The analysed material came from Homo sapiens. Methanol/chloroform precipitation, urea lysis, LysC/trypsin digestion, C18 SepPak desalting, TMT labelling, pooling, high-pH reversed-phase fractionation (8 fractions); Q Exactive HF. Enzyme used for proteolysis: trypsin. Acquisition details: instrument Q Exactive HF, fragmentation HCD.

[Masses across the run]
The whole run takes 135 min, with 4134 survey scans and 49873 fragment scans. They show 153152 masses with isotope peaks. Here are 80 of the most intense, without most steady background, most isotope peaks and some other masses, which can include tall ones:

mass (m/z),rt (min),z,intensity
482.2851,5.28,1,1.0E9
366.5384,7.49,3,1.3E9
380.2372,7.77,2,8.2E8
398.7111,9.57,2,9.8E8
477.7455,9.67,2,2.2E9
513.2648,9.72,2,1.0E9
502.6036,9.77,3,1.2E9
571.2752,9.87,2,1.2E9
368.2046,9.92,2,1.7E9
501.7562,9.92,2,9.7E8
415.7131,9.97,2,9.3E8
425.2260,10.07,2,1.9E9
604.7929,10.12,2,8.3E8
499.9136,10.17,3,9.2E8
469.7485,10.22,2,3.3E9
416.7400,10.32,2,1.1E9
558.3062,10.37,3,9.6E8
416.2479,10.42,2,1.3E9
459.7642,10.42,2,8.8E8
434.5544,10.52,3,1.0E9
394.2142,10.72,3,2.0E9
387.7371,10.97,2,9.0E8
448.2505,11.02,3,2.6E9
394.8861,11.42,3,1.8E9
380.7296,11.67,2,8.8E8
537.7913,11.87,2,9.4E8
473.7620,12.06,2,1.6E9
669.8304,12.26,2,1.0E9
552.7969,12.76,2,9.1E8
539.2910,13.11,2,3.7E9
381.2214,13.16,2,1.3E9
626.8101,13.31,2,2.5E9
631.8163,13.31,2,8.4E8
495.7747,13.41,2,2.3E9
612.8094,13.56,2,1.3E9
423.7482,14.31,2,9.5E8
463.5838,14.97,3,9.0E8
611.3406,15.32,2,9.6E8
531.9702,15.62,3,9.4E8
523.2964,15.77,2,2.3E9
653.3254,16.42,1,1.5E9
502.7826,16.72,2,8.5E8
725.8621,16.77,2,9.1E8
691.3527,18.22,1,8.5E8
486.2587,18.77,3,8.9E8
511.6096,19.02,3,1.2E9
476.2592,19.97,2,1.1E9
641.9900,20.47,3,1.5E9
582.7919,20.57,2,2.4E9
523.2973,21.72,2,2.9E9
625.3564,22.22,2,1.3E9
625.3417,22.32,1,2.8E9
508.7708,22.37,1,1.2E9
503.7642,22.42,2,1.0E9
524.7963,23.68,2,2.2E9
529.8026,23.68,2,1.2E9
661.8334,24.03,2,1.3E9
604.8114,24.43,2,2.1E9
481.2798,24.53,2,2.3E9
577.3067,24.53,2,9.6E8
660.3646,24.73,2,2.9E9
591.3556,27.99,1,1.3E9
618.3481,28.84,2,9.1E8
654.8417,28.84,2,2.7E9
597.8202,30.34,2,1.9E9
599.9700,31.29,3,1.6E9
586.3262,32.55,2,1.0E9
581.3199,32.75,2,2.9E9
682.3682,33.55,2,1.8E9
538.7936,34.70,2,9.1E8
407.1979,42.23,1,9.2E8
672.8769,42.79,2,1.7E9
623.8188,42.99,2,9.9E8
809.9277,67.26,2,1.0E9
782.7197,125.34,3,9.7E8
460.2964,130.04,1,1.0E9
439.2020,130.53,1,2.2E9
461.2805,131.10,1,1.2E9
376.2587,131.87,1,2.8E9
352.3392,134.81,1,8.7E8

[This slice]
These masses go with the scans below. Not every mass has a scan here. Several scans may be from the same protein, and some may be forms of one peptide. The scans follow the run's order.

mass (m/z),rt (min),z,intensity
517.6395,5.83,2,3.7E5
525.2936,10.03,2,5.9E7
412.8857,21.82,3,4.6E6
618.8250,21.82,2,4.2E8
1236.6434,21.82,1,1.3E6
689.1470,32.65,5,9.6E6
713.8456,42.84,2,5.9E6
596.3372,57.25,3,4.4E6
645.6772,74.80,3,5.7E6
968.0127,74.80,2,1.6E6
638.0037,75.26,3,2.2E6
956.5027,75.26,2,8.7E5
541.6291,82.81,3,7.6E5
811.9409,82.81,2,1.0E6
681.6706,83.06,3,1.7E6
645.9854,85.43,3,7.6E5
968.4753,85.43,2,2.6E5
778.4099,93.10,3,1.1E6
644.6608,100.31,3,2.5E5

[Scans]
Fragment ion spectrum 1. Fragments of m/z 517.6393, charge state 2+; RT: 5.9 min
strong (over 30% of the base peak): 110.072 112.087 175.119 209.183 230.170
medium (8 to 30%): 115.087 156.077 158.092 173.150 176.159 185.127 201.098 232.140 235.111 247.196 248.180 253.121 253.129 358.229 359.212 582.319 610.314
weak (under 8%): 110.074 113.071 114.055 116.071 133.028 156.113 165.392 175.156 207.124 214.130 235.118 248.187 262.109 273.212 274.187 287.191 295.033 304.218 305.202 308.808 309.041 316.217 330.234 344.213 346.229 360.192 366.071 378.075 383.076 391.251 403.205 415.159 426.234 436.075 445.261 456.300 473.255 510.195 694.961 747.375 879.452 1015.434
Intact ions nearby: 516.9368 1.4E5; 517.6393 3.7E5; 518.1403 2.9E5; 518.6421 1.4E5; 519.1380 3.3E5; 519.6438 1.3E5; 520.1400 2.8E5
Hits: unassigned

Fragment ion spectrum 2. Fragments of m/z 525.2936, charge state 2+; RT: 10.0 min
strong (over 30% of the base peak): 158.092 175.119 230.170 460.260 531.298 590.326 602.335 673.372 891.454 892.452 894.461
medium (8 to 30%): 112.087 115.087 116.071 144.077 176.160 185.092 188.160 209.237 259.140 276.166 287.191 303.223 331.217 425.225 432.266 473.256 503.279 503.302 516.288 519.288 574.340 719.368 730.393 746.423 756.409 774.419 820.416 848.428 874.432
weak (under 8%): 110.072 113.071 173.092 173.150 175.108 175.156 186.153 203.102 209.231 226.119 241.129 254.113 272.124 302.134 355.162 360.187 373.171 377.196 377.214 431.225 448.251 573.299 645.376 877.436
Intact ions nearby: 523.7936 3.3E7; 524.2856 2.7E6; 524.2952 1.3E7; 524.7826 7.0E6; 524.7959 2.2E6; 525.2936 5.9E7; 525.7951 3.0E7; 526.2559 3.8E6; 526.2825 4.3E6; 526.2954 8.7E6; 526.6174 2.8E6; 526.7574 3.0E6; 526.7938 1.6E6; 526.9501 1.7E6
Hits:
1. (+229.16)-TEAAATTR - 0.99
Matched peaks:
- 602.335: b4
- 175.119: y1
- 531.298: b3
- 673.372: b5
- 230.170: tag ion
- 158.092: y1-NH3
- 590.326: y6
- 460.260: b2
- 259.140: y2-NH3
- 774.419: b6
- 331.217: b1
- 112.087: immonium R-NH3
- 756.409: b6-H2O
- 719.368: y7
- 574.340: a4
- 303.223: a1
- 519.288: y5
- 432.266: a2
- 276.166: y2
- 185.092: internal TT-H2O
- 516.288: parent-H2O++
- 503.302: a3
- 746.423: a6
- 173.092: internal AT
- 360.187: y7++
- 645.376: a5
- 448.251: y4
- 431.225: y4-NH3
- 203.102: internal TT
- 254.113: internal EAA-H2O
- 377.214: y3
- 573.299: y6-NH3
- 272.124: internal EAA
- 175.108: internal TT-CO

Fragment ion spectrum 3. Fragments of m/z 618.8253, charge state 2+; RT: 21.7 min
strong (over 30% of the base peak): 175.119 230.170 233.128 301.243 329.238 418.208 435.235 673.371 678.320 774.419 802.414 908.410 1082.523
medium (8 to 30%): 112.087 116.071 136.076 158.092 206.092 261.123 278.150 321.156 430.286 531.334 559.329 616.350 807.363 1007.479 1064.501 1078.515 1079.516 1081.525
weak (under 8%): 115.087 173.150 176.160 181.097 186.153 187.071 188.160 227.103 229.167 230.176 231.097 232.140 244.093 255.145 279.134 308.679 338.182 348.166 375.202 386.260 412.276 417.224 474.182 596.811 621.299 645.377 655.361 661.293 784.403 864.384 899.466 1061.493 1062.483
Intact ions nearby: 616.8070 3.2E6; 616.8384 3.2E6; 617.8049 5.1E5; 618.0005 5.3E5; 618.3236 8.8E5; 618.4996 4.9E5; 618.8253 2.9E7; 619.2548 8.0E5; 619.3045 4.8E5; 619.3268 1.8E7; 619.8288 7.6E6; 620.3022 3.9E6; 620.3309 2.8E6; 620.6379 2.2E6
Hits:
1. (+229.16)-VTEGGEPYR - 0.99
Matched peaks:
- 230.170: tag ion
- 435.235: y3
- 175.119: y1
- 802.414: b6
- 418.208: y3-NH3
- 774.419: a6
- 673.371: b5
- 678.320: y6
- 233.128: internal PY-CO
- 329.238: b1
- 301.243: a1
- 908.410: y8
- 321.156: y2-NH3
- 261.123: internal PY
- 158.092: y1-NH3
- 559.329: b3
- 616.350: b4
- 430.286: b2
- 136.076: immonium Y
- 112.087: immonium R-NH3
- 531.334: a3
- 807.363: y7
- 645.377: a5
- 187.071: internal EG
- 784.403: b6-H2O
- 244.093: internal EGG
- 417.224: y3-H2O
- 899.466: b7
- 661.293: y6-NH3
- 338.182: y2
- 231.097: internal TE
- 621.299: y5
- 655.361: b5-H2O
- 227.103: internal EP
- 412.276: b2-H2O

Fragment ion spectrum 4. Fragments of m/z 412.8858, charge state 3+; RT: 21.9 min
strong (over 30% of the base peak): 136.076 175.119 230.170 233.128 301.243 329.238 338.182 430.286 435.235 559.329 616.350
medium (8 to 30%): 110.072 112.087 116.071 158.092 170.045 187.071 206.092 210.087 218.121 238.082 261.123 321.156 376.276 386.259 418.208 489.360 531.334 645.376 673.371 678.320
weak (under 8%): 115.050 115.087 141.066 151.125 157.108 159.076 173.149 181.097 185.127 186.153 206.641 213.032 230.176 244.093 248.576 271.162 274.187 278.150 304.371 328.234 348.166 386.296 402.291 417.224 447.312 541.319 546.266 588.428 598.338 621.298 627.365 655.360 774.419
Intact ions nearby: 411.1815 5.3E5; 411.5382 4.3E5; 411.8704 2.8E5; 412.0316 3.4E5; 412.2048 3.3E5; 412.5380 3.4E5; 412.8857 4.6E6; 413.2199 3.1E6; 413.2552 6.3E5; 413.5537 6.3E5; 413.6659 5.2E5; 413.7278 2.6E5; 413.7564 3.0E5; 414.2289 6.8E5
The same neutral mass as scan 3, in a different charge state and at about the same time. The peaks in common include scan 3's b3, b4, b5, y1, y2, y3, y5 and y6.
Hits:
1. (+229.16)-VTEGGEPYR - 0.99
Matched peaks:
- 435.235: y3
- 175.119: y1
- 230.170: tag ion
- 329.238: b1
- 338.182: y2
- 430.286: b2
- 136.076: immonium Y
- 301.243: a1
- 233.128: internal PY-CO
- 559.329: b3
- 616.350: b4
- 673.371: b5
- 418.208: y3-NH3
- 321.156: y2-NH3
- 218.121: y3++
- 158.092: y1-NH3
- 187.071: internal EG
- 261.123: internal PY
- 531.334: a3
- 678.320: y6
- 645.376: a5
- 112.087: immonium R-NH3
- 655.360: b5-H2O
- 546.266: y4-H2O
- 598.338: b4-H2O
- 402.291: a2
- 115.050: internal GG
- 417.224: y3-H2O
- 621.298: y5
- 157.108: y1-H2O
- 159.076: internal EG-CO
- 541.319: b3-H2O
- 244.093: internal EGG

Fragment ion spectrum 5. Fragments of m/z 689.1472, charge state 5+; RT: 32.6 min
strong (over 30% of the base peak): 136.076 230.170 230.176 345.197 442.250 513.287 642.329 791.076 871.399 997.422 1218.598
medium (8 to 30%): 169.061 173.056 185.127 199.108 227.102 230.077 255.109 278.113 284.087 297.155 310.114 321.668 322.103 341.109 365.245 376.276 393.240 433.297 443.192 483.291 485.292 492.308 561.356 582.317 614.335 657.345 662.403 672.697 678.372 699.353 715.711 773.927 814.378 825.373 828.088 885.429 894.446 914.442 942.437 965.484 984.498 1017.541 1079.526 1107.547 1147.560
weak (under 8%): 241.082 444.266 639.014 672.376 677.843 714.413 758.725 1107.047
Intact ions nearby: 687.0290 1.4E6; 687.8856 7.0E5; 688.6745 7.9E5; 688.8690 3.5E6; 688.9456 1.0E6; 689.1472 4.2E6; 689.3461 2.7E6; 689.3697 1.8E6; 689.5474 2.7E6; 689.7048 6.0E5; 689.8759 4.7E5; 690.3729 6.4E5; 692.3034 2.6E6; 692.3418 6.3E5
Hits:
1. (+229.16)-DPAEGDGAQPEETPRDGDK(+229.16)PEETQGK(+229.16) picked at isotope +1 - 0.99
Matched peaks:
- 513.287: b3
- 791.076: y17+++
- 345.197: b1
- 642.329: b4
- 230.170: tag ion
- 871.399: b7
- 442.250: b2
- 814.378: b6
- 433.297: y2
- 942.437: b8
- 485.292: a3
- 173.056: internal GD
- 230.077: internal GDG
- 1017.541: y7
- 662.403: y4
- 773.927: y10++
- 376.276: y1
- 199.108: internal TP
- 715.711: y15+++
- 561.356: y3
- 614.335: a4
- 227.102: internal PE
- 914.442: a8
- 699.353: b5
- 672.697: y14+++
- 297.155: internal AQP
- 758.725: y16+++
- 639.014: y13+++

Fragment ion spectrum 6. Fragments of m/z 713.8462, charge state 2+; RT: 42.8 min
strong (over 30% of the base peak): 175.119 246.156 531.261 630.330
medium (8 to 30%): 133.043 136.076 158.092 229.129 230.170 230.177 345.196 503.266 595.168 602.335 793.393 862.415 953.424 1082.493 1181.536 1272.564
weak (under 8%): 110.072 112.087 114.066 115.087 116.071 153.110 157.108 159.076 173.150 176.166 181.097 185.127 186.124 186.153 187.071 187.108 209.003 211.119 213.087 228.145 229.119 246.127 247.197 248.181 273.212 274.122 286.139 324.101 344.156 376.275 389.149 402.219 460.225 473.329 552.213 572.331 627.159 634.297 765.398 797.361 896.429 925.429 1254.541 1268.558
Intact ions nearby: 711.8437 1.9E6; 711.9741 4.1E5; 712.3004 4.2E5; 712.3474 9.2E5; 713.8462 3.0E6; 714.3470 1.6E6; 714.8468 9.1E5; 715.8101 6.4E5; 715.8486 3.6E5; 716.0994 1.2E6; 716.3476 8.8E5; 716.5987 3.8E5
Hits:
1. (+229.16)-DGEVYC(+57.02)IDAR - 0.99
Matched peaks:
- 246.156: y2
- 531.261: b3
- 175.119: y1
- 630.330: b4
- 230.170: tag ion
- 136.076: immonium Y
- 793.393: b5
- 158.092: y1-NH3
- 1082.493: y9
- 229.129: y2-NH3
- 345.196: b1
- 503.266: a3
- 602.335: a4
- 953.424: b6
- 1181.536: b8
- 133.043: immonium C(cam)
- 925.429: a6
- 765.398: a5
- 896.429: y7
- 246.127: internal C(+57.02)I-CO
- 324.101: internal YC(+57.02)
- 112.087: immonium R-NH3
- 402.219: b2
- 389.149: internal C(+57.02)ID
- 797.361: y6
- 344.156: y3-NH3
- 187.071: internal GE
- 286.139: internal GEV
- 157.108: y1-H2O
- 274.122: internal C(+57.02)I
- 159.076: internal GE-CO
- 634.297: y5
- 228.145: y2-H2O
- 229.119: internal EV
- 552.213: internal EVYC(+57.02)

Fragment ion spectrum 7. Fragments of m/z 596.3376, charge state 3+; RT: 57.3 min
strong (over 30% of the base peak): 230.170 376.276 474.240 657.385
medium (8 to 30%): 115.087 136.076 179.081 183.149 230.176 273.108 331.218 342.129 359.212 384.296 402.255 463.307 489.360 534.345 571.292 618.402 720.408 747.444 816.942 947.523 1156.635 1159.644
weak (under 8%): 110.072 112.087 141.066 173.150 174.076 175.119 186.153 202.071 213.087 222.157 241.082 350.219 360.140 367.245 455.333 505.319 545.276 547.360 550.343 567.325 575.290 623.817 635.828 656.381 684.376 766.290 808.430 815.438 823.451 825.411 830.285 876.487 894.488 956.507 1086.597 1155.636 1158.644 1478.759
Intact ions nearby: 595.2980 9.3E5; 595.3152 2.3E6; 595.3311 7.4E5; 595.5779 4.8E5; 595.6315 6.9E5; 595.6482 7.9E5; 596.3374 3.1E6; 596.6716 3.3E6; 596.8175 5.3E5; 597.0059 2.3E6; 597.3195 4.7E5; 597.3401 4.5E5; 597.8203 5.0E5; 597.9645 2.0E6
Hits:
1. (+229.16)-EDPIRAEEELK(+229.16) - 0.99
Matched peaks:
- 474.240: b2
- 230.170: tag ion
- 657.385: y9++
- 376.276: y1
- 359.212: b1
- 489.360: y2
- 571.292: b3
- 618.402: y3
- 947.523: y6
- 331.218: a1
- 747.444: y4
- 684.376: b4
- 112.087: immonium R-NH3
- 876.487: y5
- 823.451: b5-NH3
- 656.381: a4
- 894.488: b6-NH3
- 367.245: internal PIR
- 567.325: internal PIRAE
- 1086.597: y7-NH3
- 213.087: internal DP

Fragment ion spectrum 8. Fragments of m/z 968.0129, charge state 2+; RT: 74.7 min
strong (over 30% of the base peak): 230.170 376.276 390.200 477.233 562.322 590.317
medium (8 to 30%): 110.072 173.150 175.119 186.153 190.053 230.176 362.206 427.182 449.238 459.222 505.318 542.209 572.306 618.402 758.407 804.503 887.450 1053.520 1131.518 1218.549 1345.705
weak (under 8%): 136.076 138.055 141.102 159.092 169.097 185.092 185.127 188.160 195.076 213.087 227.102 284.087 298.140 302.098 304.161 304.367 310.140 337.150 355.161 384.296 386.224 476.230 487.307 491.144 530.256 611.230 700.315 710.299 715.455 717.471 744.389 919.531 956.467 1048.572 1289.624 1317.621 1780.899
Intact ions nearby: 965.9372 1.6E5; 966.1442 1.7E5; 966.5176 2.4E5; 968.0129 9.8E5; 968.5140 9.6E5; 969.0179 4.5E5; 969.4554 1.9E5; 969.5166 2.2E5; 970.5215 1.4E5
Hits:
1. (+229.16)-C(+57.02)SLPAEEDSVLEK(+229.16) - 0.99
Matched peaks:
- 230.170: tag ion
- 477.233: b2
- 590.317: b3
- 376.276: y1
- 562.322: a3
- 390.200: b1
- 449.238: a2
- 618.402: y3
- 362.206: a1
- 505.318: y2
- 804.503: y5
- 1345.705: y10
- 1131.518: b8
- 542.209: internal PAEED
- 459.222: b2-H2O
- 887.450: b6
- 572.306: b3-H2O
- 427.182: internal PAEE
- 758.407: b5
- 1218.549: b9
- 1048.572: y7
- 919.531: y6
- 169.097: internal PA
- 717.471: y4
- 1317.621: b10
- 298.140: internal PAE
- 141.102: internal PA-CO
- 487.307: y2-H2O
- 1289.624: a10

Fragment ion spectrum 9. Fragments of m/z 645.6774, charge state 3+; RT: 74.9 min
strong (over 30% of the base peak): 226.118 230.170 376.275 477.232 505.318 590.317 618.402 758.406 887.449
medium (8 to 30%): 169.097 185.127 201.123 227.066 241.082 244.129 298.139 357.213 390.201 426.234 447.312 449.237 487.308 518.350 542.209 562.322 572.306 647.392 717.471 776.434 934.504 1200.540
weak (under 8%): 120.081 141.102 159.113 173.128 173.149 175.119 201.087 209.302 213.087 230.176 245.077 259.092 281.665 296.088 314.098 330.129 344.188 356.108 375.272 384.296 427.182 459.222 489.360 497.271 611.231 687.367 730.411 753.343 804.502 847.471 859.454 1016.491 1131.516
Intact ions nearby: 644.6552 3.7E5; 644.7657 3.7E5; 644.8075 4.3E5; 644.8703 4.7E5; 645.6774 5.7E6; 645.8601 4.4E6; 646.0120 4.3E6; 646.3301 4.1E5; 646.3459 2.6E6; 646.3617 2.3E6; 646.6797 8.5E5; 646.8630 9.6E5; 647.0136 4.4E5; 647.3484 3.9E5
The same neutral mass as scan 8, at another charge and at about the same time. Recurring here: scan 8's b5, b6, b8, y1, y2, y3, y4 and y5.
Hits:
1. (+229.16)-C(+57.02)SLPAEEDSVLEK(+229.16) - 0.99
Matched peaks:
- 590.317: b3
- 376.275: y1
- 618.402: y3
- 505.318: y2
- 230.170: tag ion
- 477.232: b2
- 758.406: b5
- 887.449: b6
- 562.322: a3
- 298.139: internal PAE
- 1200.540: b9-H2O
- 169.097: internal PA
- 241.082: internal EE-H2O
- 390.201: b1
- 227.066: internal ED-H2O
- 201.123: internal SL
- 572.306: b3-H2O
- 449.237: a2
- 487.308: y2-H2O
- 717.471: y4
- 542.209: internal PAEED
- 141.102: internal PA-CO
- 427.182: internal PAEE
- 1016.491: b7
- 1131.516: b8
- 859.454: a6
- 173.128: internal SL-CO
- 459.222: b2-H2O
- 259.092: internal EE
- 201.087: internal AE
- 730.411: a5
- 804.502: y5
- 687.367: b4
- 330.129: internal AEE
- 245.077: internal ED

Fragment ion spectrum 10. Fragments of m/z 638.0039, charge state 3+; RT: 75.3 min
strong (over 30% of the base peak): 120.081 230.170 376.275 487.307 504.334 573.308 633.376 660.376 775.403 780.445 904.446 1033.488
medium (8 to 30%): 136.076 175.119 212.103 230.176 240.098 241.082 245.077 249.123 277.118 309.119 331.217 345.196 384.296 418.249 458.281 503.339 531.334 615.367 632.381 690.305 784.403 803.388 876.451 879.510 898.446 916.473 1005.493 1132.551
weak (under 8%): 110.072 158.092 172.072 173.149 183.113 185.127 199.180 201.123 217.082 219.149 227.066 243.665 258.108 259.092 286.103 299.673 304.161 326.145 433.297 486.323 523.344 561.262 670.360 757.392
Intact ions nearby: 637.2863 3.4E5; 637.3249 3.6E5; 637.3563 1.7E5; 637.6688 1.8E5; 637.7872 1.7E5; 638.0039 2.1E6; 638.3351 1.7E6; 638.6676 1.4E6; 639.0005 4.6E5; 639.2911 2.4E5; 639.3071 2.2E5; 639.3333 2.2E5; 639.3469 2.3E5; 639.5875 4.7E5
Hits:
1. (+229.16)-TSLEDEEVFEQK(+229.16) - 0.99
Matched peaks:
- 120.081: immonium F
- 775.403: b5
- 376.275: y1
- 1033.488: b7
- 504.334: y2
- 230.170: tag ion
- 904.446: b6
- 780.445: y4
- 633.376: y3
- 660.376: b4
- 487.307: y2-NH3
- 531.334: b3
- 418.249: b2
- 1005.493: a7
- 249.123: internal FE-CO
- 615.367: y3-H2O
- 245.077: internal ED
- 876.451: a6
- 241.082: internal EE-H2O
- 632.381: a4
- 331.217: b1
- 240.098: internal EQ-H2O
- 1132.551: b8
- 277.118: internal FE
- 879.510: y5
- 503.339: a3
- 486.323: y2-H2O
- 217.082: internal ED-CO
- 227.066: internal ED-H2O
- 757.392: b5-H2O
- 201.123: internal SL
- 259.092: internal EE
- 258.108: internal EQ
- 183.113: internal SL-H2O

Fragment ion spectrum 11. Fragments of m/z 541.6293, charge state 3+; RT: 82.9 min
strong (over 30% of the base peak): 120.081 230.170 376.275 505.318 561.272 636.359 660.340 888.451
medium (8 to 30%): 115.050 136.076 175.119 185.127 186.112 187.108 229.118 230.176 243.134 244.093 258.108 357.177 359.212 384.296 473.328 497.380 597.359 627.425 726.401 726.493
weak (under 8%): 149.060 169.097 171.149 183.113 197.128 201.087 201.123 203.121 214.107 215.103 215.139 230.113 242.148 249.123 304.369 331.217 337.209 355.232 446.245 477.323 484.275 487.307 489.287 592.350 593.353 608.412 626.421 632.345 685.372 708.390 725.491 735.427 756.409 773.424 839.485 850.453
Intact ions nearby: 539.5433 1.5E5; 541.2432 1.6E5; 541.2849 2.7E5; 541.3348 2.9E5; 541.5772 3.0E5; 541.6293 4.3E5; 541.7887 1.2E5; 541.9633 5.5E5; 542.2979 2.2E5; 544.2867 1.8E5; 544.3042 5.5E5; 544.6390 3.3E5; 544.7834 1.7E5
Hits:
1. (+229.16)-ESDVIDVMEK(+229.16) - 0.99
Matched peaks:
- 561.272: b3
- 376.275: y1
- 660.340: b4
- 888.451: b6
- 505.318: y2
- 230.170: tag ion
- 636.359: y3
- 187.108: internal DV-CO
- 359.212: b1
- 229.118: internal ID
- 773.424: b5
- 487.307: y2-H2O
- 632.345: a4
- 201.123: internal ID-CO
- 215.103: internal DV
- 850.453: y5
- 446.245: b2
- 331.217: a1
- 735.427: y4

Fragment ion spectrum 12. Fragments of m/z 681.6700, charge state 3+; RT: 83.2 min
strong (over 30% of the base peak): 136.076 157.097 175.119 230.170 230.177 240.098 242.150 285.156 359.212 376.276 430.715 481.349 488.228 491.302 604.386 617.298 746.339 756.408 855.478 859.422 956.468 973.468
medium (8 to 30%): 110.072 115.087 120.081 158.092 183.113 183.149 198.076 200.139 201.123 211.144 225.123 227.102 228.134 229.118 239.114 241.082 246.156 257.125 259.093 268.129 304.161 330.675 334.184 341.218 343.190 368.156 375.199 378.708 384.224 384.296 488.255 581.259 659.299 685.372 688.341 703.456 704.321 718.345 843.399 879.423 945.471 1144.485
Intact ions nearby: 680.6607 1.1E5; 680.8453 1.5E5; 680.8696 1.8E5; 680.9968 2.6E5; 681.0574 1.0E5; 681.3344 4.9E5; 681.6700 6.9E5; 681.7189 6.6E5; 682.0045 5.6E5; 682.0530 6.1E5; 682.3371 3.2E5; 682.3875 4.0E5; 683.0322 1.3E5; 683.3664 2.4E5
Hits:
1. (+229.16)-EEEELNLPISPEEER picked at isotope +1 - 0.50
2. (+229.16)-EEEELN(+0.98)LPISPEEER - 0.40
Matched peaks (best match):
- 746.339: b4
- 175.119: y1
- 956.468: y8
- 230.170: tag ion
- 859.422: b5
- 973.468: b6
- 617.298: b3
- 359.212: b1
- 304.161: y2
- 659.299: y5
- 718.345: a4
- 488.255: b2
- 158.092: y1-NH3
- 945.471: a6
- 341.218: internal LNL

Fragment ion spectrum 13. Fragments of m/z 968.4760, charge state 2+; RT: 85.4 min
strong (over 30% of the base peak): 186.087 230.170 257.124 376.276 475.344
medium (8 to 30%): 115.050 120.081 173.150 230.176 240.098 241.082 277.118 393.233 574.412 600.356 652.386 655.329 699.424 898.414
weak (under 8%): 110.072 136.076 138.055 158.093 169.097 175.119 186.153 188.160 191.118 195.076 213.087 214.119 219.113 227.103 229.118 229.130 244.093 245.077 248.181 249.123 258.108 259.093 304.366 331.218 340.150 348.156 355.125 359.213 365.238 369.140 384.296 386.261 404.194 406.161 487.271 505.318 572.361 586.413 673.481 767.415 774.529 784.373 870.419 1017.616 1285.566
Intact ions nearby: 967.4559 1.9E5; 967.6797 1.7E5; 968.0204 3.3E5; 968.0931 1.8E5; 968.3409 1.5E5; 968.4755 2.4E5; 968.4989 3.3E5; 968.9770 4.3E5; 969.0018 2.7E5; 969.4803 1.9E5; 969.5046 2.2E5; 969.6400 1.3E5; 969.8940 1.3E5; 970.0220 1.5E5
Hits:
1. (+229.16)-YFDENAAEDFEK(+229.16) - 0.99
Matched peaks:
- 230.170: tag ion
- 376.276: y1
- 257.124: internal NAA
- 120.081: immonium F
- 655.329: b3
- 652.386: y3
- 393.233: b1
- 898.414: b5
- 365.238: a1
- 136.076: immonium Y
- 784.373: b4
- 505.318: y2
- 767.415: y4
- 870.419: a5

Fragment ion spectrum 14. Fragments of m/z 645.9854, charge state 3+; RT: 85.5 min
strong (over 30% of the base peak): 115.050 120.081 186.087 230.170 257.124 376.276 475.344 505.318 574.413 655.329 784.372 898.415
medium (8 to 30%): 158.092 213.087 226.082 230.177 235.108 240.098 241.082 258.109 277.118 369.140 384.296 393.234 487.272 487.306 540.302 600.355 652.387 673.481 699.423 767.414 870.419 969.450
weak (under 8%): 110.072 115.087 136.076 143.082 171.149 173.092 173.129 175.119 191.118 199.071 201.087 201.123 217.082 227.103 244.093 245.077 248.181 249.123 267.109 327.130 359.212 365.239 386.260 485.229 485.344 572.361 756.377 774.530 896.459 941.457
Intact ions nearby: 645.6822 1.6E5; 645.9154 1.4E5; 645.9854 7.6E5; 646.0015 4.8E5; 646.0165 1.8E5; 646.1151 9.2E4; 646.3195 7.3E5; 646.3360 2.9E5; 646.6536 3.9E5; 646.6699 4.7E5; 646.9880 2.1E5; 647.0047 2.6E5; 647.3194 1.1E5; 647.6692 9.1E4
The same neutral mass as scan 13, at another charge and at about the same time. The peaks in common include that scan's b1, b3, b4, b5, y1, y2, y3 and y4.
Hits:
1. (+229.16)-YFDENAAEDFEK(+229.16) - 0.99
Matched peaks:
- 376.276: y1
- 120.081: immonium F
- 655.329: b3
- 186.087: internal NA
- 230.170: tag ion
- 898.415: b5
- 784.372: b4
- 505.318: y2
- 257.124: internal NAA
- 652.387: y3
- 393.234: b1
- 540.302: b2
- 767.414: y4
- 969.450: b6
- 226.082: internal EN-H2O
- 870.419: a5
- 277.118: internal FE
- 158.092: internal NA-CO
- 487.306: y2-H2O
- 244.093: internal EN
- 896.459: y5
- 249.123: internal FE-CO
- 245.077: internal DE
- 173.092: internal AE-CO
- 201.087: internal AE
- 756.377: a4
- 217.082: internal DE-CO
- 143.082: internal AA
- 941.457: a6
- 136.076: immonium Y
- 115.087: internal AA-CO
- 365.239: a1

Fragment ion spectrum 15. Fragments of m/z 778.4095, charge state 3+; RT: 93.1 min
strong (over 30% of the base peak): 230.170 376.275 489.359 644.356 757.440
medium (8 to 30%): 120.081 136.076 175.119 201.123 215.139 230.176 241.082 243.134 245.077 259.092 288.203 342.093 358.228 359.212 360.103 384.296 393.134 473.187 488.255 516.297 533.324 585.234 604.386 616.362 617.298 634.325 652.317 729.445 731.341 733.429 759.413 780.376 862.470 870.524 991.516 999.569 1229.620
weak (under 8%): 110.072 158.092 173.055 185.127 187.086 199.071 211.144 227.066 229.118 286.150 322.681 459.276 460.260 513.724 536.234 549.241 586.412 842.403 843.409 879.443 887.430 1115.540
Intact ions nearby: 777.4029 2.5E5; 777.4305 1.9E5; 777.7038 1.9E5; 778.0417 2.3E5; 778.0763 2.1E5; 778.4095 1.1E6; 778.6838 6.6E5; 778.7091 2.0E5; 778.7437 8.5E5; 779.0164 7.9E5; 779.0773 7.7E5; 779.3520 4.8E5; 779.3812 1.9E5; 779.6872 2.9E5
Hits:
1. (+229.16)-QTGQIIEDDLEEEDIK(+229.16) - 0.99
Matched peaks:
- 644.356: b4
- 376.275: y1
- 757.440: b5
- 230.170: tag ion
- 489.359: y2
- 870.524: b6
- 604.386: y3
- 1229.620: b9
- 733.429: y4
- 862.470: y5
- 241.082: internal EE-H2O
- 729.445: a5
- 616.362: a4
- 358.228: b1
- 243.134: internal IE
- 516.297: b3
- 780.376: y11-NH3++
- 245.077: internal ED
- 991.516: y6
- 259.092: internal EE
- 342.093: internal EDD-H2O
- 215.139: internal IE-CO
- 201.123: internal DL-CO
- 473.187: internal IEDD
- 360.103: internal EDD
- 999.569: b7
- 227.066: internal ED-H2O
- 229.118: internal DL
- 459.276: b2

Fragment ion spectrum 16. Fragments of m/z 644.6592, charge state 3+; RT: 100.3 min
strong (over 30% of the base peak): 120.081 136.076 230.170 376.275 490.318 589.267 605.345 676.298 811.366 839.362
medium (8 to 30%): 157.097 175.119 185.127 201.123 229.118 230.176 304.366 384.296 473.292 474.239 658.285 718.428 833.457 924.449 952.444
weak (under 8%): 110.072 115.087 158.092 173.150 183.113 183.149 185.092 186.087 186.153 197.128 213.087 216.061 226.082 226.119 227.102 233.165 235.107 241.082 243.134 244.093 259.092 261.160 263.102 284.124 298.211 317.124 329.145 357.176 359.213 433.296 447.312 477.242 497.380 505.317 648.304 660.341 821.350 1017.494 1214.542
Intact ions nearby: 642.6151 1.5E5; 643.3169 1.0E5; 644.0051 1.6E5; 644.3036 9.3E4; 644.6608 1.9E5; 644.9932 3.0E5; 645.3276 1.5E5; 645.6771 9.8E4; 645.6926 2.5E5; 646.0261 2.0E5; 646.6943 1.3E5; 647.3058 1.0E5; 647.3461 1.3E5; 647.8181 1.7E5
Hits:
1. (+229.16)-EDDSYLFDLDNK(+229.16) - 0.99
Matched peaks:
- 120.081: immonium F
- 230.170: tag ion
- 839.362: b5
- 136.076: immonium Y
- 676.298: b4
- 589.267: b3
- 811.366: a5
- 490.318: y2
- 376.275: y1
- 605.345: y3
- 201.123: internal DL-CO
- 952.444: b6
- 658.285: b4-H2O
- 474.239: b2
- 718.428: y4
- 833.457: y5
- 229.118: internal DL
- 924.449: a6
- 473.292: y2-NH3
- 263.102: internal FD
- 1214.542: b8
- 235.107: internal FD-CO
- 359.213: b1
- 821.350: b5-H2O
- 648.304: a4
- 233.165: internal LF-CO
- 261.160: internal LF

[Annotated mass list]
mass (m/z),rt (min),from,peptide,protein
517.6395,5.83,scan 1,unassigned,-
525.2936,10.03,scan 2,(+229.16)-TEAAATTR,MAP4
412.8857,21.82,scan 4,(+229.16)-VTEGGEPYR,GANAB
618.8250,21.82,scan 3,(+229.16)-VTEGGEPYR,GANAB
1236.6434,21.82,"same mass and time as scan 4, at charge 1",(+229.16)-VTEGGEPYR,GANAB
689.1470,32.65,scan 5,(+229.16)-DPAEGDGAQPEETPRDGDK(+229.16)PEETQGK(+229.16) picked at isotope +1,GANAB
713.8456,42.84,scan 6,(+229.16)-DGEVYC(+57.02)IDAR,EHMT2 (or a close relative)
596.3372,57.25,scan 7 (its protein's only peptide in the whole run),(+229.16)-EDPIRAEEELK(+229.16),PLD1 (rests on one peptide)
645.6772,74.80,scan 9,(+229.16)-C(+57.02)SLPAEEDSVLEK(+229.16),MAP4
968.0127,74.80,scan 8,(+229.16)-C(+57.02)SLPAEEDSVLEK(+229.16),MAP4
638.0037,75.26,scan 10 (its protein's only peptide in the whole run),(+229.16)-TSLEDEEVFEQK(+229.16),TRMU (rests on one peptide)
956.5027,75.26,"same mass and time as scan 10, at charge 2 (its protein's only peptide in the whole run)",(+229.16)-TSLEDEEVFEQK(+229.16),TRMU (rests on one peptide)
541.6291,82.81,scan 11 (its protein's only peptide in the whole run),(+229.16)-ESDVIDVMEK(+229.16),SORBS2 (rests on one peptide)
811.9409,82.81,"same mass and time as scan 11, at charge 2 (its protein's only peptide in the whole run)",(+229.16)-ESDVIDVMEK(+229.16),SORBS2 (rests on one peptide)
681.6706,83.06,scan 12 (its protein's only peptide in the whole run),(+229.16)-EEEELNLPISPEEER picked at isotope +1 (uncertain),TJAP1 (rests on one peptide)
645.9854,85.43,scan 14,(+229.16)-YFDENAAEDFEK(+229.16),USP15
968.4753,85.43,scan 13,(+229.16)-YFDENAAEDFEK(+229.16),USP15
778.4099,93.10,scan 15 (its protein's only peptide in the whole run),(+229.16)-QTGQIIEDDLEEEDIK(+229.16),CCDC82 (rests on one peptide)
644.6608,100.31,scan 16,(+229.16)-EDDSYLFDLDNK(+229.16),EHMT2

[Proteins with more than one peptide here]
- Scans 2, 8 and 9: 2 peptides of Microtubule-associated protein 4 (MAP4, P27816). These scans cover residues 635-647 and 960-967 of its 1152 residues.
- Scans 3, 4 and 5: 2 peptides of Neutral alpha-glucosidase AB (GANAB, Q14697). These scans cover residues 192-217 and 270-278 of its 944 residues.
- Scans 6 and 16: 2 peptides of Histone-lysine N-methyltransferase EHMT2 (EHMT2, Q96KQ7). These scans cover residues 1081-1102 of its 1210 residues. 1 of the peptides could also come from a close relative.